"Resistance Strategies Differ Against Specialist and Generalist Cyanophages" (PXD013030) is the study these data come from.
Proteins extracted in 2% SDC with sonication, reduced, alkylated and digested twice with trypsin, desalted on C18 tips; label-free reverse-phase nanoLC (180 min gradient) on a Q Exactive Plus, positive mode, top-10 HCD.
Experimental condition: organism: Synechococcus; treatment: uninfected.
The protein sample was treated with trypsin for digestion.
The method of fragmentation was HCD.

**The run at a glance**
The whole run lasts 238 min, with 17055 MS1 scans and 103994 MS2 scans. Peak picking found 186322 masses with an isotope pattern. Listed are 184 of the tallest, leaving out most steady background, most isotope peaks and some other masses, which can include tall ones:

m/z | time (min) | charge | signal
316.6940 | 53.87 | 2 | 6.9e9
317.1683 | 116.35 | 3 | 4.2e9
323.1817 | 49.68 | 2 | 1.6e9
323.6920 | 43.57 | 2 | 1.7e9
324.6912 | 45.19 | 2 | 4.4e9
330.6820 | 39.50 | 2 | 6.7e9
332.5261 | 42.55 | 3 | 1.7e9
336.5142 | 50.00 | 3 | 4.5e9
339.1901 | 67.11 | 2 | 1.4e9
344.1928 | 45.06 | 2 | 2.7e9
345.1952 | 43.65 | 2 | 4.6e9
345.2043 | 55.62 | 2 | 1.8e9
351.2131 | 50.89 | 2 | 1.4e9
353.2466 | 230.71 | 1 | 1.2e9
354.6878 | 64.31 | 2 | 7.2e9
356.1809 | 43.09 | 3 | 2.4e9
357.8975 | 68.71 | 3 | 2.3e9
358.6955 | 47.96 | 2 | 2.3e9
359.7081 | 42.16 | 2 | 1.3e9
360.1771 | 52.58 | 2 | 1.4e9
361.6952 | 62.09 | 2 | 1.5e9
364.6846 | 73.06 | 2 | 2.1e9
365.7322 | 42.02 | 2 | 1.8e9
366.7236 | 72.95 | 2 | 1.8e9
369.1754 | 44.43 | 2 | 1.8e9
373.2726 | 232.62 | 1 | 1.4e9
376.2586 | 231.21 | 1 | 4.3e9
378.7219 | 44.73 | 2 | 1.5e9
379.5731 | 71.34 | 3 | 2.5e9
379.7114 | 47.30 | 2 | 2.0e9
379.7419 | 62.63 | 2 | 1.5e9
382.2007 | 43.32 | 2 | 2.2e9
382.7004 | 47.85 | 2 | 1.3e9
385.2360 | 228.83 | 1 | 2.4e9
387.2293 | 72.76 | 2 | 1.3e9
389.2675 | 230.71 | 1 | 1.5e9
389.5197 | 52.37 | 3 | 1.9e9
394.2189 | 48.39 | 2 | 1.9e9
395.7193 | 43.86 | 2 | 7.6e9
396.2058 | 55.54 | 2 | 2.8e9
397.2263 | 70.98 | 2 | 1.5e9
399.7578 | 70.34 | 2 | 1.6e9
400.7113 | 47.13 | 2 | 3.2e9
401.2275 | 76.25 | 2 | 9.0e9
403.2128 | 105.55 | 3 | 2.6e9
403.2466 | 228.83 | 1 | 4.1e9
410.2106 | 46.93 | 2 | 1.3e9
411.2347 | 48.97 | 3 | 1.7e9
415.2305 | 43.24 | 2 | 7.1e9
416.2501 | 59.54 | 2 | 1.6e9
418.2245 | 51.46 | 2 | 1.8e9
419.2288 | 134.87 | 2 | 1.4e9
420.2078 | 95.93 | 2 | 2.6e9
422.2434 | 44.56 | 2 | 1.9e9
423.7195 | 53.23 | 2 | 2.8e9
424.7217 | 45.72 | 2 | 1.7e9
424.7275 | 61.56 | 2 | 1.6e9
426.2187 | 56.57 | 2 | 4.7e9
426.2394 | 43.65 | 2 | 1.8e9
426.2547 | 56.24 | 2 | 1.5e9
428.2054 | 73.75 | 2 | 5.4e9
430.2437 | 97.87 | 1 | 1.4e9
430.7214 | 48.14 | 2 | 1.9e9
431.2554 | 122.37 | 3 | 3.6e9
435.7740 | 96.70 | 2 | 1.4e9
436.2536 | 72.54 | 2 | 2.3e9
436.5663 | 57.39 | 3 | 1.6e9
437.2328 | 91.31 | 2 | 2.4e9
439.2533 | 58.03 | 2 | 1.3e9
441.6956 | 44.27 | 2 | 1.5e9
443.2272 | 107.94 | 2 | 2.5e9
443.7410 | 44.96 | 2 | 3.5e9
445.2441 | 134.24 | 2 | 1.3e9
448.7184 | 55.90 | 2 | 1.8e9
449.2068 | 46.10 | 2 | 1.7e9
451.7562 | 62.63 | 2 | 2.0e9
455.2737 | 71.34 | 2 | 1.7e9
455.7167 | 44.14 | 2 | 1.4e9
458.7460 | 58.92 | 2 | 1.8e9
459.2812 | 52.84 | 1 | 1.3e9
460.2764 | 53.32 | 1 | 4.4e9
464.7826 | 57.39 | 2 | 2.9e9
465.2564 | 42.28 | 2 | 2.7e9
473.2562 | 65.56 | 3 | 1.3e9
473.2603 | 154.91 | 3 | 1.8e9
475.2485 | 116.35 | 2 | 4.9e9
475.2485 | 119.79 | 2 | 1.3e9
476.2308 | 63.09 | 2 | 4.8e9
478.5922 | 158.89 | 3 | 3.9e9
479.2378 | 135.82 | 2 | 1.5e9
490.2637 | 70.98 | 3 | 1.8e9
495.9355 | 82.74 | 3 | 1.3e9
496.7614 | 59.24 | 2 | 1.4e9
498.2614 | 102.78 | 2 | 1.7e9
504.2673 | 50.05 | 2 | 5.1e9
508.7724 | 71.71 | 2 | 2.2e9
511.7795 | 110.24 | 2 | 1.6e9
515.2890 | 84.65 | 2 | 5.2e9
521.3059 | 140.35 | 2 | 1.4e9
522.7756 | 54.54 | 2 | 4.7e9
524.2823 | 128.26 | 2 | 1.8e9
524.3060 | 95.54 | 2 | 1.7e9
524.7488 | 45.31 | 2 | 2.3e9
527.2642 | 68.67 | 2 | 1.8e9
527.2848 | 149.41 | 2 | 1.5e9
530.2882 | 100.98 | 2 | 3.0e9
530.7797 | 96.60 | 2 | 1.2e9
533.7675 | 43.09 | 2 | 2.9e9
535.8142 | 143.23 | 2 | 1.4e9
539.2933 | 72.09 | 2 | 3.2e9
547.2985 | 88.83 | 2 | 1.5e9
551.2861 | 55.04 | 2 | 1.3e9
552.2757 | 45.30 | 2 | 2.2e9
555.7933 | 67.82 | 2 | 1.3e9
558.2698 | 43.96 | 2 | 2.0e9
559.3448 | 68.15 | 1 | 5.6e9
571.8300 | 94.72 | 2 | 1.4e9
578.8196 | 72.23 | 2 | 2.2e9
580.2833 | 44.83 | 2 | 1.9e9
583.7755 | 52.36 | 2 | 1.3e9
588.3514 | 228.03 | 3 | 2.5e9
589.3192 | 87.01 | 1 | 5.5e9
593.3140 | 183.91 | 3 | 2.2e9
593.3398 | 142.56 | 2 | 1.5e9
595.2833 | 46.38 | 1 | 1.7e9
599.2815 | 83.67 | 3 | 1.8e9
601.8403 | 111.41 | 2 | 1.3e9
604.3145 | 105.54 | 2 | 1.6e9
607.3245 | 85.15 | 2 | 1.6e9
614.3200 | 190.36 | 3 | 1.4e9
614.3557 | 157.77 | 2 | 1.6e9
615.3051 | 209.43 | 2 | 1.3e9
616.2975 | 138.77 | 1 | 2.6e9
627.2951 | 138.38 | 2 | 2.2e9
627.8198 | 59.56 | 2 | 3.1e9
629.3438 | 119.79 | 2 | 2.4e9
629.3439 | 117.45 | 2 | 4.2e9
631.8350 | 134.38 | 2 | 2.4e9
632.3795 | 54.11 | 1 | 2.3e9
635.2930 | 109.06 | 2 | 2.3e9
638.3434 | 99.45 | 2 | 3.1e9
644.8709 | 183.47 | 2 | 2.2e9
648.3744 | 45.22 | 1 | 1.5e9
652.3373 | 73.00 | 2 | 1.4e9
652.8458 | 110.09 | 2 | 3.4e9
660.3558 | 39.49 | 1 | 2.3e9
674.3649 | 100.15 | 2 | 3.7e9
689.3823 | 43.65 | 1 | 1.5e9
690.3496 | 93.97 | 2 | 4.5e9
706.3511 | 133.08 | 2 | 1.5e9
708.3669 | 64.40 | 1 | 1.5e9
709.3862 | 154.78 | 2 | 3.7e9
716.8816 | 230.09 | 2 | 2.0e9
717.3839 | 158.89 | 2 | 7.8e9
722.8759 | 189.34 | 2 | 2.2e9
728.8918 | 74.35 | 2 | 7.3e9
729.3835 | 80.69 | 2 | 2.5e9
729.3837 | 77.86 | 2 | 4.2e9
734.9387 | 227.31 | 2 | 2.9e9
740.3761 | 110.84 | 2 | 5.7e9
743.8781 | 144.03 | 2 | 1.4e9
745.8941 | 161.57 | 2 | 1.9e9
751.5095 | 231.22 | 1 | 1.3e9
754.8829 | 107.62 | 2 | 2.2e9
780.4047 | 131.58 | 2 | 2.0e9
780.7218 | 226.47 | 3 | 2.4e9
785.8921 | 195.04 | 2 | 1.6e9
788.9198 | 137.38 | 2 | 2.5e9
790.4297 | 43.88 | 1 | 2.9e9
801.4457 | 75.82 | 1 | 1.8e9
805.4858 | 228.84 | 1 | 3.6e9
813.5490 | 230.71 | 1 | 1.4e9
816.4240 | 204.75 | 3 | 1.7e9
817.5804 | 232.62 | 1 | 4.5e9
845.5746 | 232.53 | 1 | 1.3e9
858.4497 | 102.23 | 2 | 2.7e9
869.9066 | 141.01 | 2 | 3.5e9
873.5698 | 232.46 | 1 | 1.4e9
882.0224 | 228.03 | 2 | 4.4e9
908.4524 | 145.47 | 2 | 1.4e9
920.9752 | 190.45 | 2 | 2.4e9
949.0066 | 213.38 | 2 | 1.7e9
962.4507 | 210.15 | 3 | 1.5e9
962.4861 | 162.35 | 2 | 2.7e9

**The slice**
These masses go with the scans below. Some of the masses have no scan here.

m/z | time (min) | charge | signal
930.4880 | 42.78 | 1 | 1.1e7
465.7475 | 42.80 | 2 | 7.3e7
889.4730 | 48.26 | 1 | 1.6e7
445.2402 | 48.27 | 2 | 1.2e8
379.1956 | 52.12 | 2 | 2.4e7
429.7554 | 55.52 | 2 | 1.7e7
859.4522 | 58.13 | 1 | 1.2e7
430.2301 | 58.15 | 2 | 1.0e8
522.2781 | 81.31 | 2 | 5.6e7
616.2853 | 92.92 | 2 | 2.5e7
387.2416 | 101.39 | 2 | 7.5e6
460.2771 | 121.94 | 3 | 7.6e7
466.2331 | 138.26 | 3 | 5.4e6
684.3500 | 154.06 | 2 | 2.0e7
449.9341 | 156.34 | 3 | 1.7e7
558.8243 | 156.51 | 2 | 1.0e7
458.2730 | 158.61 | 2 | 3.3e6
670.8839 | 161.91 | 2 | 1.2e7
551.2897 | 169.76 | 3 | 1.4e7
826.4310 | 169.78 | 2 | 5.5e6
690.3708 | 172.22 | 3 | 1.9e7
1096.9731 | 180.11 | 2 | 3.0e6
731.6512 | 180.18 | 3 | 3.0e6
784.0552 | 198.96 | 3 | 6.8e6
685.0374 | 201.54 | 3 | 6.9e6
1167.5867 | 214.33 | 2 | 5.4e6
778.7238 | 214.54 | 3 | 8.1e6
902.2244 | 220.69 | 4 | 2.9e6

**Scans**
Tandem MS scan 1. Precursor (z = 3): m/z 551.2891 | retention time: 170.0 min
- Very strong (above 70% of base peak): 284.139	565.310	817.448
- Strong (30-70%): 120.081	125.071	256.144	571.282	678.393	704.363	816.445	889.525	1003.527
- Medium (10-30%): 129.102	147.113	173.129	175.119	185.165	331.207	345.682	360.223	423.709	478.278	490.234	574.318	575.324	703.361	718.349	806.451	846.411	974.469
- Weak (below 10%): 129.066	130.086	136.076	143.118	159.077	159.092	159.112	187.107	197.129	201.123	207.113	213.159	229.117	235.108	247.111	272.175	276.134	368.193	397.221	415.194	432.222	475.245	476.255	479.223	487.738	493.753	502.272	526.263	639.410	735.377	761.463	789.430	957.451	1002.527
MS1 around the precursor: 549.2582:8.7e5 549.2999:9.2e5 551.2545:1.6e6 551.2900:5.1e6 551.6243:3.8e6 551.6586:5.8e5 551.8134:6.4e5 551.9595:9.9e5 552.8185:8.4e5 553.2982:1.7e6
Candidate peptides: {"ADRLDFQQLSFGVR": "firm"}
Peak assignments:
565.310	y5
120.081	imm. F
678.393	y6
571.282	b5
846.411	b7
718.349	b6
806.451	y7
478.278	y4
974.469	b8
175.119	y1
331.207	y3
423.709	b7^2
487.738	b8^2
789.430	y7-17
479.223	b8-17^2
159.077	a2
415.194	b7-17^2
957.451	b8-17

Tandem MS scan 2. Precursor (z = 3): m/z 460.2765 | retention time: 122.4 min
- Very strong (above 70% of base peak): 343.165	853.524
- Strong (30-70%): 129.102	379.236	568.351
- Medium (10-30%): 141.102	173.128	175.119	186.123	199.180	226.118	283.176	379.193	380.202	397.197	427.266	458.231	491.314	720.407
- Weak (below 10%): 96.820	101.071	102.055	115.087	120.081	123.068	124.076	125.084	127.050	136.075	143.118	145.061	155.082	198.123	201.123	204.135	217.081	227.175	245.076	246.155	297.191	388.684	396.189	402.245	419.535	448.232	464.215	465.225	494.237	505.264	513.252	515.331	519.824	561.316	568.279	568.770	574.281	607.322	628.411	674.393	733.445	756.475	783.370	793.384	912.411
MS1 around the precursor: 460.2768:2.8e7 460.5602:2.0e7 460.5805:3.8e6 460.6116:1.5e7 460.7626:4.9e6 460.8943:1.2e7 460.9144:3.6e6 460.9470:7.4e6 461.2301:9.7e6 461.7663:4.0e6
Candidate peptides: {"GSVPGKPGALLNIR": "firm"}
Peak assignments:
853.524	y8
568.351	y11^2
379.236	y11^3
283.176	int. PGK
226.118	b3-18
427.266	y8^2
175.119	y1
491.314	y9^2
515.331	y4
402.245	y3
519.824	y10^2
756.475	y7
127.050	b2-18
145.061	b2
628.411	y5

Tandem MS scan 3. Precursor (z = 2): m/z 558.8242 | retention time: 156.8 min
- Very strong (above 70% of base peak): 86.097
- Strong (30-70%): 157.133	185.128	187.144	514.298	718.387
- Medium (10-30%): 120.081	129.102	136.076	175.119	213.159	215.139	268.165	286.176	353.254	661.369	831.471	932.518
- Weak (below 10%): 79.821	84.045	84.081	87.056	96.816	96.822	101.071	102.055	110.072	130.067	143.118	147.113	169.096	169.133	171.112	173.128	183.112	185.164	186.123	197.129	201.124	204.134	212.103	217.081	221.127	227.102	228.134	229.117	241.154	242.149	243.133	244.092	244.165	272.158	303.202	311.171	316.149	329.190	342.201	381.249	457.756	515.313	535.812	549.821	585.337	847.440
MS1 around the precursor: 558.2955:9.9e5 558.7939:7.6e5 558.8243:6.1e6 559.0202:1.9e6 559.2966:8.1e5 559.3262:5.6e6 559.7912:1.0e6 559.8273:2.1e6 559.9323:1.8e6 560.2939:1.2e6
Candidate peptides: {"ALTLGFPNVGK": "firm"}
Peak assignments:
86.097	imm. L/I
718.387	y7
514.298	y5
157.133	a2
187.144	int. LT-28
185.128	b2
268.165	b3-18
215.139	int. LT
286.176	b3
932.518	y9
831.471	y8
120.081	imm. F
129.102	y1-18
661.369	y6
204.134	y2
84.081	imm. K-17
197.129	int. LT-18
147.113	y1
549.821	p-18^2
311.171	int. PNV
303.202	y3
143.118	int. LG-28
212.103	int. PN
272.158	int. TLG
171.112	int. LG
381.249	b4-18
457.756	y9-18^2
87.056	imm. N
186.123	y2-18
585.337	b6-18

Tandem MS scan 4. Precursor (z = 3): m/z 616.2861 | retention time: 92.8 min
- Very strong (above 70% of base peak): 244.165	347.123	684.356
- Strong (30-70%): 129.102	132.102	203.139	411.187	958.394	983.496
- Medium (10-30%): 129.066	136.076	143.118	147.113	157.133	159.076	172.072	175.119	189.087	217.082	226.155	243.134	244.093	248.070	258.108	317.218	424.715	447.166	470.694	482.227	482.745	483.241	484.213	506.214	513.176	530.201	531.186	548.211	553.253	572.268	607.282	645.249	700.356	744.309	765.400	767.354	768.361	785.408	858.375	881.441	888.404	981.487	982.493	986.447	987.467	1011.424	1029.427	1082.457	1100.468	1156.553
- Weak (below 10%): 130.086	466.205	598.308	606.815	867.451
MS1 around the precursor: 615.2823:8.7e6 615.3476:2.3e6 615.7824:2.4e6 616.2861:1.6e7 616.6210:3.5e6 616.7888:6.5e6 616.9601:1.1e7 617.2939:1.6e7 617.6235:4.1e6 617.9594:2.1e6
Candidate peptides: {"ASSSGGM[+15.9949]VGFANPDQHLR": "tentative"}
Peak assignments:
888.404	y17^2
765.400	y6
175.119	y1
1082.457	b12
159.076	b2
Probably co-isolated: GNAGM[+15.9949]TPPTDAAI (2+, m/z 616.28): y1 132.102, b2 172.072, y2 203.139, b5 447.166, b6 548.211, y7 684.356, y8 785.408, b10 958.394, b11 1029.427, b12 1100.468

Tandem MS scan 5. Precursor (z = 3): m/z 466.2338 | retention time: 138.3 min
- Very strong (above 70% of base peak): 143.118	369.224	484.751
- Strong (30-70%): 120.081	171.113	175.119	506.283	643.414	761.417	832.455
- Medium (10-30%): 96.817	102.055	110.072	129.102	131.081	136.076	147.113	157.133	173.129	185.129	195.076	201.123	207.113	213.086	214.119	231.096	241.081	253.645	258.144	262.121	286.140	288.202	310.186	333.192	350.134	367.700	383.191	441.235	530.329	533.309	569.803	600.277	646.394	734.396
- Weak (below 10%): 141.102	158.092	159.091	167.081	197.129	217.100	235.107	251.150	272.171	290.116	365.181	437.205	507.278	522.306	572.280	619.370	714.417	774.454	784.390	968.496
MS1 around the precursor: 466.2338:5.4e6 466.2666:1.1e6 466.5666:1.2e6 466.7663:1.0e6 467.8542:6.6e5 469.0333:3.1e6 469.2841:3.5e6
Candidate peptides: {"EEGISFDIHPPR": "firm"}
Peak assignments:
369.224	y3
484.751	y8^2
120.081	imm. F
175.119	y1
506.283	y4
110.072	imm. H
350.134	int. SFD
241.081	b2-18
231.096	a2
441.235	y7^2
102.055	a1
734.396	y6
253.645	y4^2
569.803	y10^2
310.186	y5^2
367.700	y6^2
258.144	int. GIS
619.370	y5
272.171	y2
158.092	y1-17
968.496	y8

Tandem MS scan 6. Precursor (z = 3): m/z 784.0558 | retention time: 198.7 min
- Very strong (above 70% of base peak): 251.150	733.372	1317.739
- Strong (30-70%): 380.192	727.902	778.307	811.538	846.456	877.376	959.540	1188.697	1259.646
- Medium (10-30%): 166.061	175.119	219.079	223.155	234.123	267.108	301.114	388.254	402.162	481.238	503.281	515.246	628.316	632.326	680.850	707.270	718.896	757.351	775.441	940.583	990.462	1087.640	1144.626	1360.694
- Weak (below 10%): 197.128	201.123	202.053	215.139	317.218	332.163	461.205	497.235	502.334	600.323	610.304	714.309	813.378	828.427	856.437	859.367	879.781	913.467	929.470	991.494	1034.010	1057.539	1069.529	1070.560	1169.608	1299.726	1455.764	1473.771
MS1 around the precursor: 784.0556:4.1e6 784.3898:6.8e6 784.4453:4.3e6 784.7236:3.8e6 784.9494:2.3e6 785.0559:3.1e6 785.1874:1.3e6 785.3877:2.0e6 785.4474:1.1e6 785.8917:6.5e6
Candidate peptides: {"AM[+15.9949]LEDMAVLTN[+0.9840]GQLITEDAGLK": "firm"}
Peak assignments:
733.372	y7
846.456	y8
877.376	b8
959.540	y9
1259.646	y12
778.307	b7
1360.694	y13
680.850	y13^2
219.079	b2
388.254	y4
632.326	y6
990.462	b9
301.114	int. N[+0.9840]GQ
402.162	int. TN[+0.9840]GQ
1144.626	y11
707.270	b6
503.281	y5
813.378	b8-64
317.218	y3
461.205	b4
1057.539	y20-18^2
1473.771	y14
714.309	b7-64
332.163	b3
859.367	b8-18
1455.764	y14-18

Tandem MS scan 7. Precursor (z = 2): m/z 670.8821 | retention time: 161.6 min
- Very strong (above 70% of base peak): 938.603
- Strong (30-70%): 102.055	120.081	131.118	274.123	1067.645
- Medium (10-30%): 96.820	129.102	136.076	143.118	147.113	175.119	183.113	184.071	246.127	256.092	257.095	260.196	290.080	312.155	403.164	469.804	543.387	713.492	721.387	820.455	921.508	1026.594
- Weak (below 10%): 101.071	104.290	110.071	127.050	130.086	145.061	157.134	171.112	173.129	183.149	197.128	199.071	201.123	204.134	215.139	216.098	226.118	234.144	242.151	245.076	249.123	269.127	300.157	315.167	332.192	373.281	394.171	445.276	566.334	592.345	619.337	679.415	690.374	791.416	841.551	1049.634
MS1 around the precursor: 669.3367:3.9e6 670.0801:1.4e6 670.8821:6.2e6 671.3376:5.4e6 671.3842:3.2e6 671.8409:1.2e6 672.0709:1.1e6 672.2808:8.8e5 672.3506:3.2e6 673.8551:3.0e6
Candidate peptides: {"LC[+57.0215]EPQGLGIIIK": "firm"}
Peak assignments:
938.603	y9
274.123	b2
102.055	imm. E
1067.645	y10
469.804	y9^2
403.164	b3
147.113	y1
129.102	y1-18
713.492	y7
543.387	y5
246.127	a2
260.196	y2
1049.634	y10-18
373.281	y3
566.334	int. PQGLGI
130.086	y1-17
101.071	imm. Q
841.551	y8

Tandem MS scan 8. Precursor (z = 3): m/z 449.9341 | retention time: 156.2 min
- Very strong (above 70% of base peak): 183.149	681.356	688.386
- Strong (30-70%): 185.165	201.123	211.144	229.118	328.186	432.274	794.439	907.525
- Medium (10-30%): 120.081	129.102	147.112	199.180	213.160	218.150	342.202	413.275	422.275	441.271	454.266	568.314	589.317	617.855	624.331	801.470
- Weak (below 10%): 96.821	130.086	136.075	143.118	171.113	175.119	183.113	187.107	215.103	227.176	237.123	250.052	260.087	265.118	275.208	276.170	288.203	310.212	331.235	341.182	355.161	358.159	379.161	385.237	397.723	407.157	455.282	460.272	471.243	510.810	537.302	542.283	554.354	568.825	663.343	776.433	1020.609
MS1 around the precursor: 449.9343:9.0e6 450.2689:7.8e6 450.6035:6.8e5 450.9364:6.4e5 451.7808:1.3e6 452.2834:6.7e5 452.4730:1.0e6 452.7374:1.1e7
Candidate peptides: {"IVDILLGSDFKK": "firm"}
Peak assignments:
681.356	y6
185.165	a2
794.439	y7
201.123	int. DI-28
229.118	int. DI
328.186	b3
907.525	y8
342.202	int. DIL
129.102	y1-18
441.271	b4
213.160	b2
147.112	y1
199.180	int. IL-28
120.081	imm. F
617.855	y11^2
413.275	a4
454.266	y8^2
422.275	y3
624.331	y5
227.176	int. IL
130.086	y1-17
275.208	y2
215.103	int. VD
663.343	y6-18
276.170	int. FK
397.723	y7^2
187.107	int. VD-28
537.302	y4
510.810	y9^2
407.157	int. GSDF
341.182	y6^2
260.087	int. GSD
1020.609	y9
554.354	b5
143.118	int. LG-28
776.433	y7-18
171.113	int. LG

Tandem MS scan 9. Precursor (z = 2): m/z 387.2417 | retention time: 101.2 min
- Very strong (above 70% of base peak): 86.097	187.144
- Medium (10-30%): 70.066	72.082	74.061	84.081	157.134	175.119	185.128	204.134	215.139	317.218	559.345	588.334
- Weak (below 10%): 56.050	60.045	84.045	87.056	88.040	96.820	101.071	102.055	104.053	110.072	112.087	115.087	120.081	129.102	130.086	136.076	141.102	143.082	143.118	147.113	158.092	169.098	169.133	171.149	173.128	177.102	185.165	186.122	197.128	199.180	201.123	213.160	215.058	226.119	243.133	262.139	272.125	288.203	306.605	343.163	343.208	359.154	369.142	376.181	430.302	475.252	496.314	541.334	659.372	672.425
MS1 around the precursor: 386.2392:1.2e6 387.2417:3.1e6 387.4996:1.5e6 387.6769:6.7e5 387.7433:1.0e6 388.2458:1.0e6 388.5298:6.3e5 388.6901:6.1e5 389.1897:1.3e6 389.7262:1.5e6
Candidate peptides: {"TILEGLK": "good"}
Peak assignments:
86.097	imm. L/I
187.144	a2
559.345	y5
215.139	b2
317.218	y3
74.061	a1
84.081	imm. K-17
129.102	y1-18
541.334	y5-18
84.045	imm. E-18
243.133	int. LE
130.086	y1-17
147.113	y1
102.055	imm. E
197.128	b2-18
672.425	y6

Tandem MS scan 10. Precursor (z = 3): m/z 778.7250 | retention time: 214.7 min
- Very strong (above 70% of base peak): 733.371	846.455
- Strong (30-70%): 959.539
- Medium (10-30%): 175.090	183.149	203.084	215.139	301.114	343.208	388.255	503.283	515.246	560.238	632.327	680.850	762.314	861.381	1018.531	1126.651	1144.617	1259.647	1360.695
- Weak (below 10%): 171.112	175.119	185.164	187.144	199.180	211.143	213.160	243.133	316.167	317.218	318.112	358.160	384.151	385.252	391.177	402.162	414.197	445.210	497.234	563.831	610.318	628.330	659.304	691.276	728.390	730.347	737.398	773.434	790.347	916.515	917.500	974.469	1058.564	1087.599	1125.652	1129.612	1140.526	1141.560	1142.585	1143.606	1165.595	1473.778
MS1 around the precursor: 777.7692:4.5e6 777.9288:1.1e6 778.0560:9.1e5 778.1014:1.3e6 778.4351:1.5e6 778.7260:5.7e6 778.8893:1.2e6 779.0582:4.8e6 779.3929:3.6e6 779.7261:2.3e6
Relative to scan 6, this peptide measures about 15.99 Da lighter. Recurring here: scan 6's y7, y8, y9, y11, y12, y13, y13^2 and y14. Shifted by that mass: scan 6's b2 to 203.084, b3 to 316.167, b4 to 445.210, b6 to 691.276, b7 to 762.314.
Candidate peptides: {"AMLEDMAVLTN[+0.9840]GQLITEDAGLK": "firm"}
Peak assignments:
733.371	y7
846.455	y8
959.539	y9
1259.647	y12
861.381	b8
203.084	b2
762.314	b7
680.850	y13^2
175.090	a2
1360.695	y13
388.255	y4
632.327	y6
301.114	int. N[+0.9840]GQ
215.139	int. LT
503.283	y5
560.238	b5
1144.617	y11
402.162	int. TN[+0.9840]GQ
1087.599	y10
691.276	b6
974.469	b9
737.398	y14^2
318.112	int. DMA
728.390	y14-18^2
187.144	int. LT-28
358.160	int. LED
1473.778	y14
243.133	int. LE
317.218	y3
316.167	b3
414.197	int. N[+0.9840]GQL
171.112	int. AV
213.160	int. VL
445.210	b4
185.164	int. VL-28

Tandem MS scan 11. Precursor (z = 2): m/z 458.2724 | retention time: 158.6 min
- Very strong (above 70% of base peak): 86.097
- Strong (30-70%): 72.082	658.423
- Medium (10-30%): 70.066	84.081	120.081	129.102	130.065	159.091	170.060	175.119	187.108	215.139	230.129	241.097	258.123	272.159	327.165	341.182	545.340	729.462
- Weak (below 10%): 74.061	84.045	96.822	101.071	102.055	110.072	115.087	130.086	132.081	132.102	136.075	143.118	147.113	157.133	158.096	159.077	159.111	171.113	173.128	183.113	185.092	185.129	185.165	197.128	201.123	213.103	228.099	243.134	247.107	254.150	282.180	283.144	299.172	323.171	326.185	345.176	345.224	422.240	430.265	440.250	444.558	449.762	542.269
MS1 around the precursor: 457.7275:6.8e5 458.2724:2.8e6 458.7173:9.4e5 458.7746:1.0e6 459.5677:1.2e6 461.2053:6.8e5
Candidate peptides: {"WALSLVAR": "firm"}
Peak assignments:
86.097	imm. L/I
72.082	imm. V
658.423	y6
159.091	imm. W
545.340	y5
175.119	y1
729.462	y7
230.129	a2
258.123	b2
272.159	int. ALS
449.762	p-17^2
201.123	int. LS
185.129	int. AL
157.133	int. AL-28
345.224	y3
183.113	int. LS-18
143.118	int. VA-28
173.128	int. LS-28
171.113	int. VA
254.150	int. ALS-18

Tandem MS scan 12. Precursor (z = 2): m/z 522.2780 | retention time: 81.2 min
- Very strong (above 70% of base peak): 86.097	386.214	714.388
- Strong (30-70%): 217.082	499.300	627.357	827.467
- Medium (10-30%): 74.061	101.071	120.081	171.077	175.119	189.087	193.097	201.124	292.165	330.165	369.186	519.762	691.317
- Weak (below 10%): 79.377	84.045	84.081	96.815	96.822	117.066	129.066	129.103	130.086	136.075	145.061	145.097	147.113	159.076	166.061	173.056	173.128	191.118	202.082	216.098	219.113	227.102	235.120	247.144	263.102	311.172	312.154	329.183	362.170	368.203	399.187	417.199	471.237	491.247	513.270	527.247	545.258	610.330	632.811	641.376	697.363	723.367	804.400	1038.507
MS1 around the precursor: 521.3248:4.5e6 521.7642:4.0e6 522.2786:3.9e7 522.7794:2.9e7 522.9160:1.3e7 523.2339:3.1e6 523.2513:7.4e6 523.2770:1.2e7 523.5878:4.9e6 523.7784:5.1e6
Candidate peptides: {"TDLSQIPNR": "firm"}
Peak assignments:
386.214	y3
86.097	imm. L/I
714.388	y6
217.082	b2
827.467	y7
627.357	y5
499.300	y4
189.087	a2
74.061	a1
175.119	y1
330.165	b3
201.124	int. LS
101.071	imm. Q
369.186	y3-17
216.098	int. SQ
399.187	b4-18
329.183	int. LSQ
545.258	b5
417.199	b4
697.363	y6-17
527.247	b5-18
610.330	y5-17
513.270	p-18^2
84.045	imm. Q-17
311.172	int. LSQ-18
312.154	b3-18
368.203	y3-18
173.128	int. LS-28
Probably co-isolated: SGGTPEPHLGMEQAR (3+, m/z 522.92): b2 145.061, b3 202.082, y6 691.317, y7 804.400, y9 1038.507

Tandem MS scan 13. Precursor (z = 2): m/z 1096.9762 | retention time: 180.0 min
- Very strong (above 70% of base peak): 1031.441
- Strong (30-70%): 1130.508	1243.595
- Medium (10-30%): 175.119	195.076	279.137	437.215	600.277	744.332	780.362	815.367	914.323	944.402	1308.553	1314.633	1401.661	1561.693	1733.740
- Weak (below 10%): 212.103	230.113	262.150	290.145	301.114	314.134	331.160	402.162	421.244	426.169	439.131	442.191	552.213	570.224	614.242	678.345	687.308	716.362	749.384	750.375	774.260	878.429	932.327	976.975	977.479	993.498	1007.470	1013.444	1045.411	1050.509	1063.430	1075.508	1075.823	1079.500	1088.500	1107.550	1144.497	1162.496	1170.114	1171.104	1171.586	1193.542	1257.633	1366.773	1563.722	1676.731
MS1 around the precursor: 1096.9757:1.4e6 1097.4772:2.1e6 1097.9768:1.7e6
Candidate peptides: {"ETTQGDC[+57.0215]SALVSEAGSYFDR": "firm"}
Peak assignments:
1031.441	y9
1130.508	y10
1243.595	y11
815.367	y7
1733.740	y16
744.332	y6
175.119	y1
1401.661	y13
1314.633	y12
944.402	y8
1561.693	y14
437.215	y3
600.277	y4
614.242	b6-18
1676.731	y15
687.308	y5
1063.430	b10
230.113	int. TQ
314.134	b3-18
442.191	b4-18
1162.496	b11
290.145	y2
426.169	int. YFD
212.103	int. TQ-18
402.162	int. TQGD
1144.497	b11-18
331.160	int. TTQ
301.114	int. QGD

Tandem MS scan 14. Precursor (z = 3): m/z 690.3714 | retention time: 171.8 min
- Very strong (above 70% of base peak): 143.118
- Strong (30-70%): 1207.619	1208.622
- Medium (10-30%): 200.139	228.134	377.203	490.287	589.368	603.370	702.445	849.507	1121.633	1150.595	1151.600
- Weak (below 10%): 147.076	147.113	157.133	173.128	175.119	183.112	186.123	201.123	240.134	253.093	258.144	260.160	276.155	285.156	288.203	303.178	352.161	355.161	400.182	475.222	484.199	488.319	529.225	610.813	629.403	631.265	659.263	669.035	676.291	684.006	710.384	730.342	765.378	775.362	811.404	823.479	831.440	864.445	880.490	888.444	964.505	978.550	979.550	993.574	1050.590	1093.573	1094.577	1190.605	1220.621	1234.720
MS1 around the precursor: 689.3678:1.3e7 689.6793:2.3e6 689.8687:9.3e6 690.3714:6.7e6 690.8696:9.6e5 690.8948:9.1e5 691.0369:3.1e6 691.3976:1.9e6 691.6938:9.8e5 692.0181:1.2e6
Candidate peptides: {"YAGTDIKLGGDEFVLLTEK": "good"}
Peak assignments:
1207.619	y11
228.134	int. LGG
702.445	y6
1150.595	y10
377.203	y3
603.370	y5
849.507	y7
490.287	y4
979.550	y8 isotope
978.550	y8
147.113	y1
1094.577	y9 isotope
276.155	y2
1093.573	y9
258.144	y2-18

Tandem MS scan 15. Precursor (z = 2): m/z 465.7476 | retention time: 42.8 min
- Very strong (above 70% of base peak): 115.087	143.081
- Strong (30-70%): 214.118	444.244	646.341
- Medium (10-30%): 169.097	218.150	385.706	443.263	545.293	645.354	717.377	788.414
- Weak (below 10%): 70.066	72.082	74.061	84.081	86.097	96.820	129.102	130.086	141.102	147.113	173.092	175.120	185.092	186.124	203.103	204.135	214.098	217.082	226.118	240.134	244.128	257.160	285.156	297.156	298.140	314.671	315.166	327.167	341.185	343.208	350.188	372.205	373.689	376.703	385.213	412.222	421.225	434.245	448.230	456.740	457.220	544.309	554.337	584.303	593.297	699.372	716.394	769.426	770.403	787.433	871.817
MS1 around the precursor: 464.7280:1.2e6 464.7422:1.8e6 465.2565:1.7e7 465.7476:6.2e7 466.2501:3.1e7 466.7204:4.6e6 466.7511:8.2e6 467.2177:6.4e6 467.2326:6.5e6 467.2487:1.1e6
Candidate peptides: {"AAAATTPQ[+0.9840]AK": "firm"}
Peak assignments:
143.081	b2
115.087	a2
214.118	b3
444.244	y4
646.341	y6
717.377	y7
788.414	y8
385.706	y8-18^2
218.150	y2
545.293	y5
129.102	y1-18
257.160	a4
285.156	b4
456.740	p-18^2
350.188	y7-18^2
74.061	imm. T
84.081	imm. K-17
147.113	y1
226.118	int. AAT-18
421.225	y9-18^2
70.066	imm. P
298.140	int. PQ[+0.9840]A
770.403	y8-18
185.092	int. TT-18
699.372	y7-18
130.086	y1-17
173.092	int. AT
203.103	int. TT
244.128	int. AAT
584.303	b7
186.124	a3
314.671	y6-18^2
315.166	int. AAAT

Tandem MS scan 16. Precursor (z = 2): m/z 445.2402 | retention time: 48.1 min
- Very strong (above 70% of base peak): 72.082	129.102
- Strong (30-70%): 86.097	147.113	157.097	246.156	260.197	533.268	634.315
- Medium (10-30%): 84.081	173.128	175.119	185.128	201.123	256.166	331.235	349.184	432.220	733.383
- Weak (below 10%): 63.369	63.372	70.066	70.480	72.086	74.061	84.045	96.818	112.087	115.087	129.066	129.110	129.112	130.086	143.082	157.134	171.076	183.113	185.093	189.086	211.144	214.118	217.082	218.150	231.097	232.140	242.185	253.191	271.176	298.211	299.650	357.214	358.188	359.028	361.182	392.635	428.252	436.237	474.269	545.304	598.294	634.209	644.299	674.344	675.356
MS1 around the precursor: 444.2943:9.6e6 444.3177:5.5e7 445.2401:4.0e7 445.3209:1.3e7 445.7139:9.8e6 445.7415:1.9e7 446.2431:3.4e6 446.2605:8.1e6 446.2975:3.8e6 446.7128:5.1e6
Candidate peptides: {"GVVTTADAR": "firm"}
Peak assignments:
72.082	imm. V
129.102	a2
634.315	y6
246.156	y2
157.097	b2
533.268	y5
733.383	y7
201.123	int. VT
175.119	y1
173.128	int. VT-28
256.166	b3
432.220	y4
361.182	y3
74.061	imm. T
358.188	y7-18^2
357.214	b4
183.113	int. VT-18
129.112	imm. R
436.237	p-18^2
112.087	imm. R-17

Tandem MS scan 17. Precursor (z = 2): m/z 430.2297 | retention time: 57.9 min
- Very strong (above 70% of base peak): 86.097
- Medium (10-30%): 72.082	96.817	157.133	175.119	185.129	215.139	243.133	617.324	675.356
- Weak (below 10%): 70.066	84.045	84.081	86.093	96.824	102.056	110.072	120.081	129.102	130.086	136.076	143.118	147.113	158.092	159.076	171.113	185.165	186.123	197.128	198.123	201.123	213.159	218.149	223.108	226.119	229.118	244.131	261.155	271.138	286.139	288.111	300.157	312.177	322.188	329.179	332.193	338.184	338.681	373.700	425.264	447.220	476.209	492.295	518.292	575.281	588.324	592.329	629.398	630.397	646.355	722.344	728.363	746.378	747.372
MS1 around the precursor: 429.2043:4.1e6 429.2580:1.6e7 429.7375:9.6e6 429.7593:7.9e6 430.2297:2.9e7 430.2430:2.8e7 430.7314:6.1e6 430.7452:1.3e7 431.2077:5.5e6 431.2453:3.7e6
Candidate peptides: {"LEGLDANK": "firm"}
Peak assignments:
86.097	imm. L/I
215.139	a2
617.324	y6
243.133	b2
129.102	y1-18
143.118	int. GL-28
201.123	int. LD-28
102.056	imm. E
171.113	int. GL
261.155	y2
332.193	y3
447.220	y4
147.113	y1
84.081	imm. K-17
286.139	int. GLD
229.118	int. LD
84.045	imm. E-18
300.157	b3
130.086	y1-17
728.363	y7-18
244.131	y2-17

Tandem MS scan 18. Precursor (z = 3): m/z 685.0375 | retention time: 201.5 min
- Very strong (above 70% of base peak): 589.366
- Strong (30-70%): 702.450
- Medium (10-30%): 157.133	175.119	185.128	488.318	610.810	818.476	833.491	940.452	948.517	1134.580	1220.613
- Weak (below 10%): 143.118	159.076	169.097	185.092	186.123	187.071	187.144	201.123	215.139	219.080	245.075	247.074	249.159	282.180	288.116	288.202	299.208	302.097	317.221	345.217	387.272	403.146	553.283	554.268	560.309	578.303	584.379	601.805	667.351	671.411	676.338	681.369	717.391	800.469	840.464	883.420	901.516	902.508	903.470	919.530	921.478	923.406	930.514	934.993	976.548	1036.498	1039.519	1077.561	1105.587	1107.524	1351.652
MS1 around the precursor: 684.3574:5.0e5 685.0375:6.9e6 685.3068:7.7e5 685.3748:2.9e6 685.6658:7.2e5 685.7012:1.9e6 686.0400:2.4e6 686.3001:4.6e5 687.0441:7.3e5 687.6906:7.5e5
Candidate peptides: {"LALK[+57.0215]TSFTGEDMLTTVLR": "fair"}
Peak assignments:
589.366	y5
702.450	y6
488.318	y4
948.517	y8
1220.613	b11
610.810	b11^2
833.491	y7
175.119	y1
818.476	b7
185.128	b2
157.133	a2
1134.580	y10
302.097	int. GED
919.530	b8
288.202	y2
387.272	y3
403.146	int. TGED
187.071	int. GE
1351.652	b12
976.548	b9
800.469	b7-18
601.805	b11-18^2
901.516	b8-18
1105.587	b10
247.074	int. DM
215.139	int. LT
1077.561	y9
159.076	int. TG
671.411	b6
187.144	int. LT-28
584.379	b5
201.123	int. TV
245.075	int. ED
219.080	int. DM-28
299.208	int. LK[+57.0215]
930.514	y8-18
288.116	int. TGE
934.993	y16^2

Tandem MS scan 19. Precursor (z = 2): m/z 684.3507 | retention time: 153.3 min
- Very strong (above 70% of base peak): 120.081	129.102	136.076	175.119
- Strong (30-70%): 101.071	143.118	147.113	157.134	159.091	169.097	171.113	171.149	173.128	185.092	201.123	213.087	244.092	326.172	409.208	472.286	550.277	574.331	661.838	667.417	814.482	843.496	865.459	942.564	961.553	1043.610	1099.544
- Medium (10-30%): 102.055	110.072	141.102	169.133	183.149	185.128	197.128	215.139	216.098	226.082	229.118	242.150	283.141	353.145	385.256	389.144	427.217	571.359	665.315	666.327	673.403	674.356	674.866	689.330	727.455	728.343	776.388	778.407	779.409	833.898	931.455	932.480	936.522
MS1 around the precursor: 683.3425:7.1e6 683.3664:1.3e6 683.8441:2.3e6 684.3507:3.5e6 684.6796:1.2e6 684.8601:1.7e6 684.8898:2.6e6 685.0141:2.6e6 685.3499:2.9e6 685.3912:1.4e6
Candidate peptides: {"ENYFSK[+27.9949]VSPIR": "good"}
Peak assignments:
120.081	imm. F
175.119	y1
136.076	imm. Y
814.482	y7
244.092	b2
472.286	y4
961.553	y8
216.098	a2
102.055	a1
571.359	y5
385.256	y3
389.144	b3-18
226.082	b2-18
727.455	y6

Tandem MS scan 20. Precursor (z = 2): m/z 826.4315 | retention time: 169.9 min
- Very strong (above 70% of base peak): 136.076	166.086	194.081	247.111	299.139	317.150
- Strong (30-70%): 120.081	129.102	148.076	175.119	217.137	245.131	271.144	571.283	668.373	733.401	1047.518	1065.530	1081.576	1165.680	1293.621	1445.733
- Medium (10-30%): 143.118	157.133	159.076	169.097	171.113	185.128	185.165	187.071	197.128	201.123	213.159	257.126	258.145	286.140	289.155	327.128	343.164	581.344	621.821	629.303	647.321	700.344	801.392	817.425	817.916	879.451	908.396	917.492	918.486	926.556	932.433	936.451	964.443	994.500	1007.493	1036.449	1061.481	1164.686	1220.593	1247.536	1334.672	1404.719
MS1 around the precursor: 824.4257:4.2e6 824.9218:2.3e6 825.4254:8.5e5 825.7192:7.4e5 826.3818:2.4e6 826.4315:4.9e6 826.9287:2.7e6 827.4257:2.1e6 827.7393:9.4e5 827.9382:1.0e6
Candidate peptides: {"ADRLDFQQLSFGVR": "tentative"}
Peak assignments:
175.119	y1
733.401	y12^2
571.283	b5
1081.576	y9
120.081	imm. F
817.916	p-17^2
817.425	p-18^2
700.344	b6-18
187.071	b2
159.076	a2

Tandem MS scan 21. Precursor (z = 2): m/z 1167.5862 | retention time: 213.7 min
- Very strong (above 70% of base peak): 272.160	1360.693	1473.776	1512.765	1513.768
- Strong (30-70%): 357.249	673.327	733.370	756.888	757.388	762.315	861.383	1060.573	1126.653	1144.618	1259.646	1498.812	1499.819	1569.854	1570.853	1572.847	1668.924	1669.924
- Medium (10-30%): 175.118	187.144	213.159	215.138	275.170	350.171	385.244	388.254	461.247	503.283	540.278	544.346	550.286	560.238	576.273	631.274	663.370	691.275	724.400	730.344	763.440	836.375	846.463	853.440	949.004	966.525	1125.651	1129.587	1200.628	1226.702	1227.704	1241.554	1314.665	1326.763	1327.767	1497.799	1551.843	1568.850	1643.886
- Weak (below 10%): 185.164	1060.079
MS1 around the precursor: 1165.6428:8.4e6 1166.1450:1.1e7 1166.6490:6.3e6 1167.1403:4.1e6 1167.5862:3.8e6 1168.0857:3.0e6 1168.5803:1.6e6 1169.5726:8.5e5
Same neutral mass as scan 10, in a different charge state. The peaks in common include scan 10's y4, y5, y7, y8, y11, y12, y13 and y14.
Candidate peptides: {"AMLEDMAVLTN[+0.9840]GQLITEDAGLK": "firm"}
Peak assignments:
1473.776	y14
1360.693	y13
1259.646	y12
1572.847	y15
762.315	b7
733.370	y7
861.383	b8
1144.618	y11
385.244	int. AVLT
388.254	y4
1643.886	y16
691.275	b6
560.238	b5
846.463	y8
503.283	y5

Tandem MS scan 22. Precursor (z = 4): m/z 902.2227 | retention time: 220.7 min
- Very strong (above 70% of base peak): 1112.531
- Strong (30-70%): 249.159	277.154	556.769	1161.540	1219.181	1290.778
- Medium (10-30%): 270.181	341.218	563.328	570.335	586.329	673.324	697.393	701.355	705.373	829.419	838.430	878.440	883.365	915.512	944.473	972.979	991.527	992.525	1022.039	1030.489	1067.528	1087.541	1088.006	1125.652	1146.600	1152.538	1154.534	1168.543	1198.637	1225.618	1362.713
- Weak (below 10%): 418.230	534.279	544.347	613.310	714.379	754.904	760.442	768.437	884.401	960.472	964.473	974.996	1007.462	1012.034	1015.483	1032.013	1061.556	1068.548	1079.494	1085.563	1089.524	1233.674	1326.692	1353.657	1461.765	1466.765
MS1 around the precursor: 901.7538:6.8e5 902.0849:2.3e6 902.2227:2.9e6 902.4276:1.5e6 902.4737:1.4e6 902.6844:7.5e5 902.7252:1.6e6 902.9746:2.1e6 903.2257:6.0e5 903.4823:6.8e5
Candidate peptides: {"RVN[+0.9840]GLGVAESTLQTVGTDQLVLQLPGEQDPTAAAR": "fair"}
Peak assignments:
1112.531	y11
556.769	y11^2
838.430	y33^4
586.329	y6
697.393	b7
341.218	int. QLV
1225.618	y12
829.419	y8
1198.637	b12
705.373	b14-18^2
270.181	int. LGV
701.355	y7
1067.528	b11-18
714.379	b14^2
1085.563	b11
1015.483	y10
754.904	b15-18^2
613.310	y12^2
1061.556	b21-18^2
1032.013	y20-17^2
1326.692	b13
1353.657	y13
1012.034	y19^2
1466.765	y14
964.473	b19^2
534.279	b11-18^2
768.437	b8
1068.548	b11-17

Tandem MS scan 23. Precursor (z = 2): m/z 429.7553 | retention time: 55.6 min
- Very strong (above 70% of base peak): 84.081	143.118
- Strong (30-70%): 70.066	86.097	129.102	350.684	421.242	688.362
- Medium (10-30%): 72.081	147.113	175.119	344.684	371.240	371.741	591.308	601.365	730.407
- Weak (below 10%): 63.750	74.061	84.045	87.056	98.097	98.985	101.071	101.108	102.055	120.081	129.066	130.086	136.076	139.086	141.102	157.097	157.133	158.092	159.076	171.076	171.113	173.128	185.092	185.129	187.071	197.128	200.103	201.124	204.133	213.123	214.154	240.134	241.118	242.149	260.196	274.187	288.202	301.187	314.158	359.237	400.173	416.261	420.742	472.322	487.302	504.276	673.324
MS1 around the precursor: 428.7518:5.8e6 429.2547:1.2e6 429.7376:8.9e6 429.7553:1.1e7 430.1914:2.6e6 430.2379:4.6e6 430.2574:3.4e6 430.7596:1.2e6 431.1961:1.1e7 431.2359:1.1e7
Candidate peptides: {"KEELALR": "firm"}
Peak assignments:
84.081	imm. K-17
86.097	imm. L/I
421.242	p-17^2
175.119	y1
601.365	y5
730.407	y6
472.322	y4
102.055	imm. E
240.134	b2-18
359.237	y3
84.045	imm. E-18
158.092	y1-17
101.108	a1
288.202	y2
301.187	y5^2
241.118	b2-17

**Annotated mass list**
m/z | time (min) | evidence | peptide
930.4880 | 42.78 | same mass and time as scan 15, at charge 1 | AAAATTPQ[+0.9840]AK
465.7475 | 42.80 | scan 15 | AAAATTPQ[+0.9840]AK
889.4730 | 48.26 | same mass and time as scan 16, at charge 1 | GVVTTADAR
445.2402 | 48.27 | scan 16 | GVVTTADAR
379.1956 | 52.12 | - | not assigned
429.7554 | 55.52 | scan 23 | KEELALR
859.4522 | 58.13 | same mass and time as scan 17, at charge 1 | LEGLDANK
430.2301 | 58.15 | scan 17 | LEGLDANK
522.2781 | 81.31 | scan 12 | TDLSQIPNR
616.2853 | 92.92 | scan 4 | ASSSGGM[+15.9949]VGFANPDQHLR (uncertain)
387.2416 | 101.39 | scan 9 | TILEGLK
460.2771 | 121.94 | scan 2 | GSVPGKPGALLNIR
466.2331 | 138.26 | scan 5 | EEGISFDIHPPR
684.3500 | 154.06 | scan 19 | ENYFSK[+27.9949]VSPIR
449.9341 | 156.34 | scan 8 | IVDILLGSDFKK
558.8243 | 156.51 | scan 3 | ALTLGFPNVGK
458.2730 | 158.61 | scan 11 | WALSLVAR
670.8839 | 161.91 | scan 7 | LC[+57.0215]EPQGLGIIIK
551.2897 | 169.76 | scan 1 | ADRLDFQQLSFGVR
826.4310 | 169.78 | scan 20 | ADRLDFQQLSFGVR (uncertain)
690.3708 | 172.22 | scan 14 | YAGTDIKLGGDEFVLLTEK
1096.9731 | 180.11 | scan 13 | ETTQGDC[+57.0215]SALVSEAGSYFDR
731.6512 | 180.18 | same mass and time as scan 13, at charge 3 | ETTQGDC[+57.0215]SALVSEAGSYFDR
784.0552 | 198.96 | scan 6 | AM[+15.9949]LEDMAVLTN[+0.9840]GQLITEDAGLK
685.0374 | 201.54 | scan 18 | LALK[+57.0215]TSFTGEDMLTTVLR (uncertain)
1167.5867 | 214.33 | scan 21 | AMLEDMAVLTN[+0.9840]GQLITEDAGLK
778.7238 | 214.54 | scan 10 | AMLEDMAVLTN[+0.9840]GQLITEDAGLK
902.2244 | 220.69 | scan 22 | RVN[+0.9840]GLGVAESTLQTVGTDQLVLQLPGEQDPTAAAR (uncertain)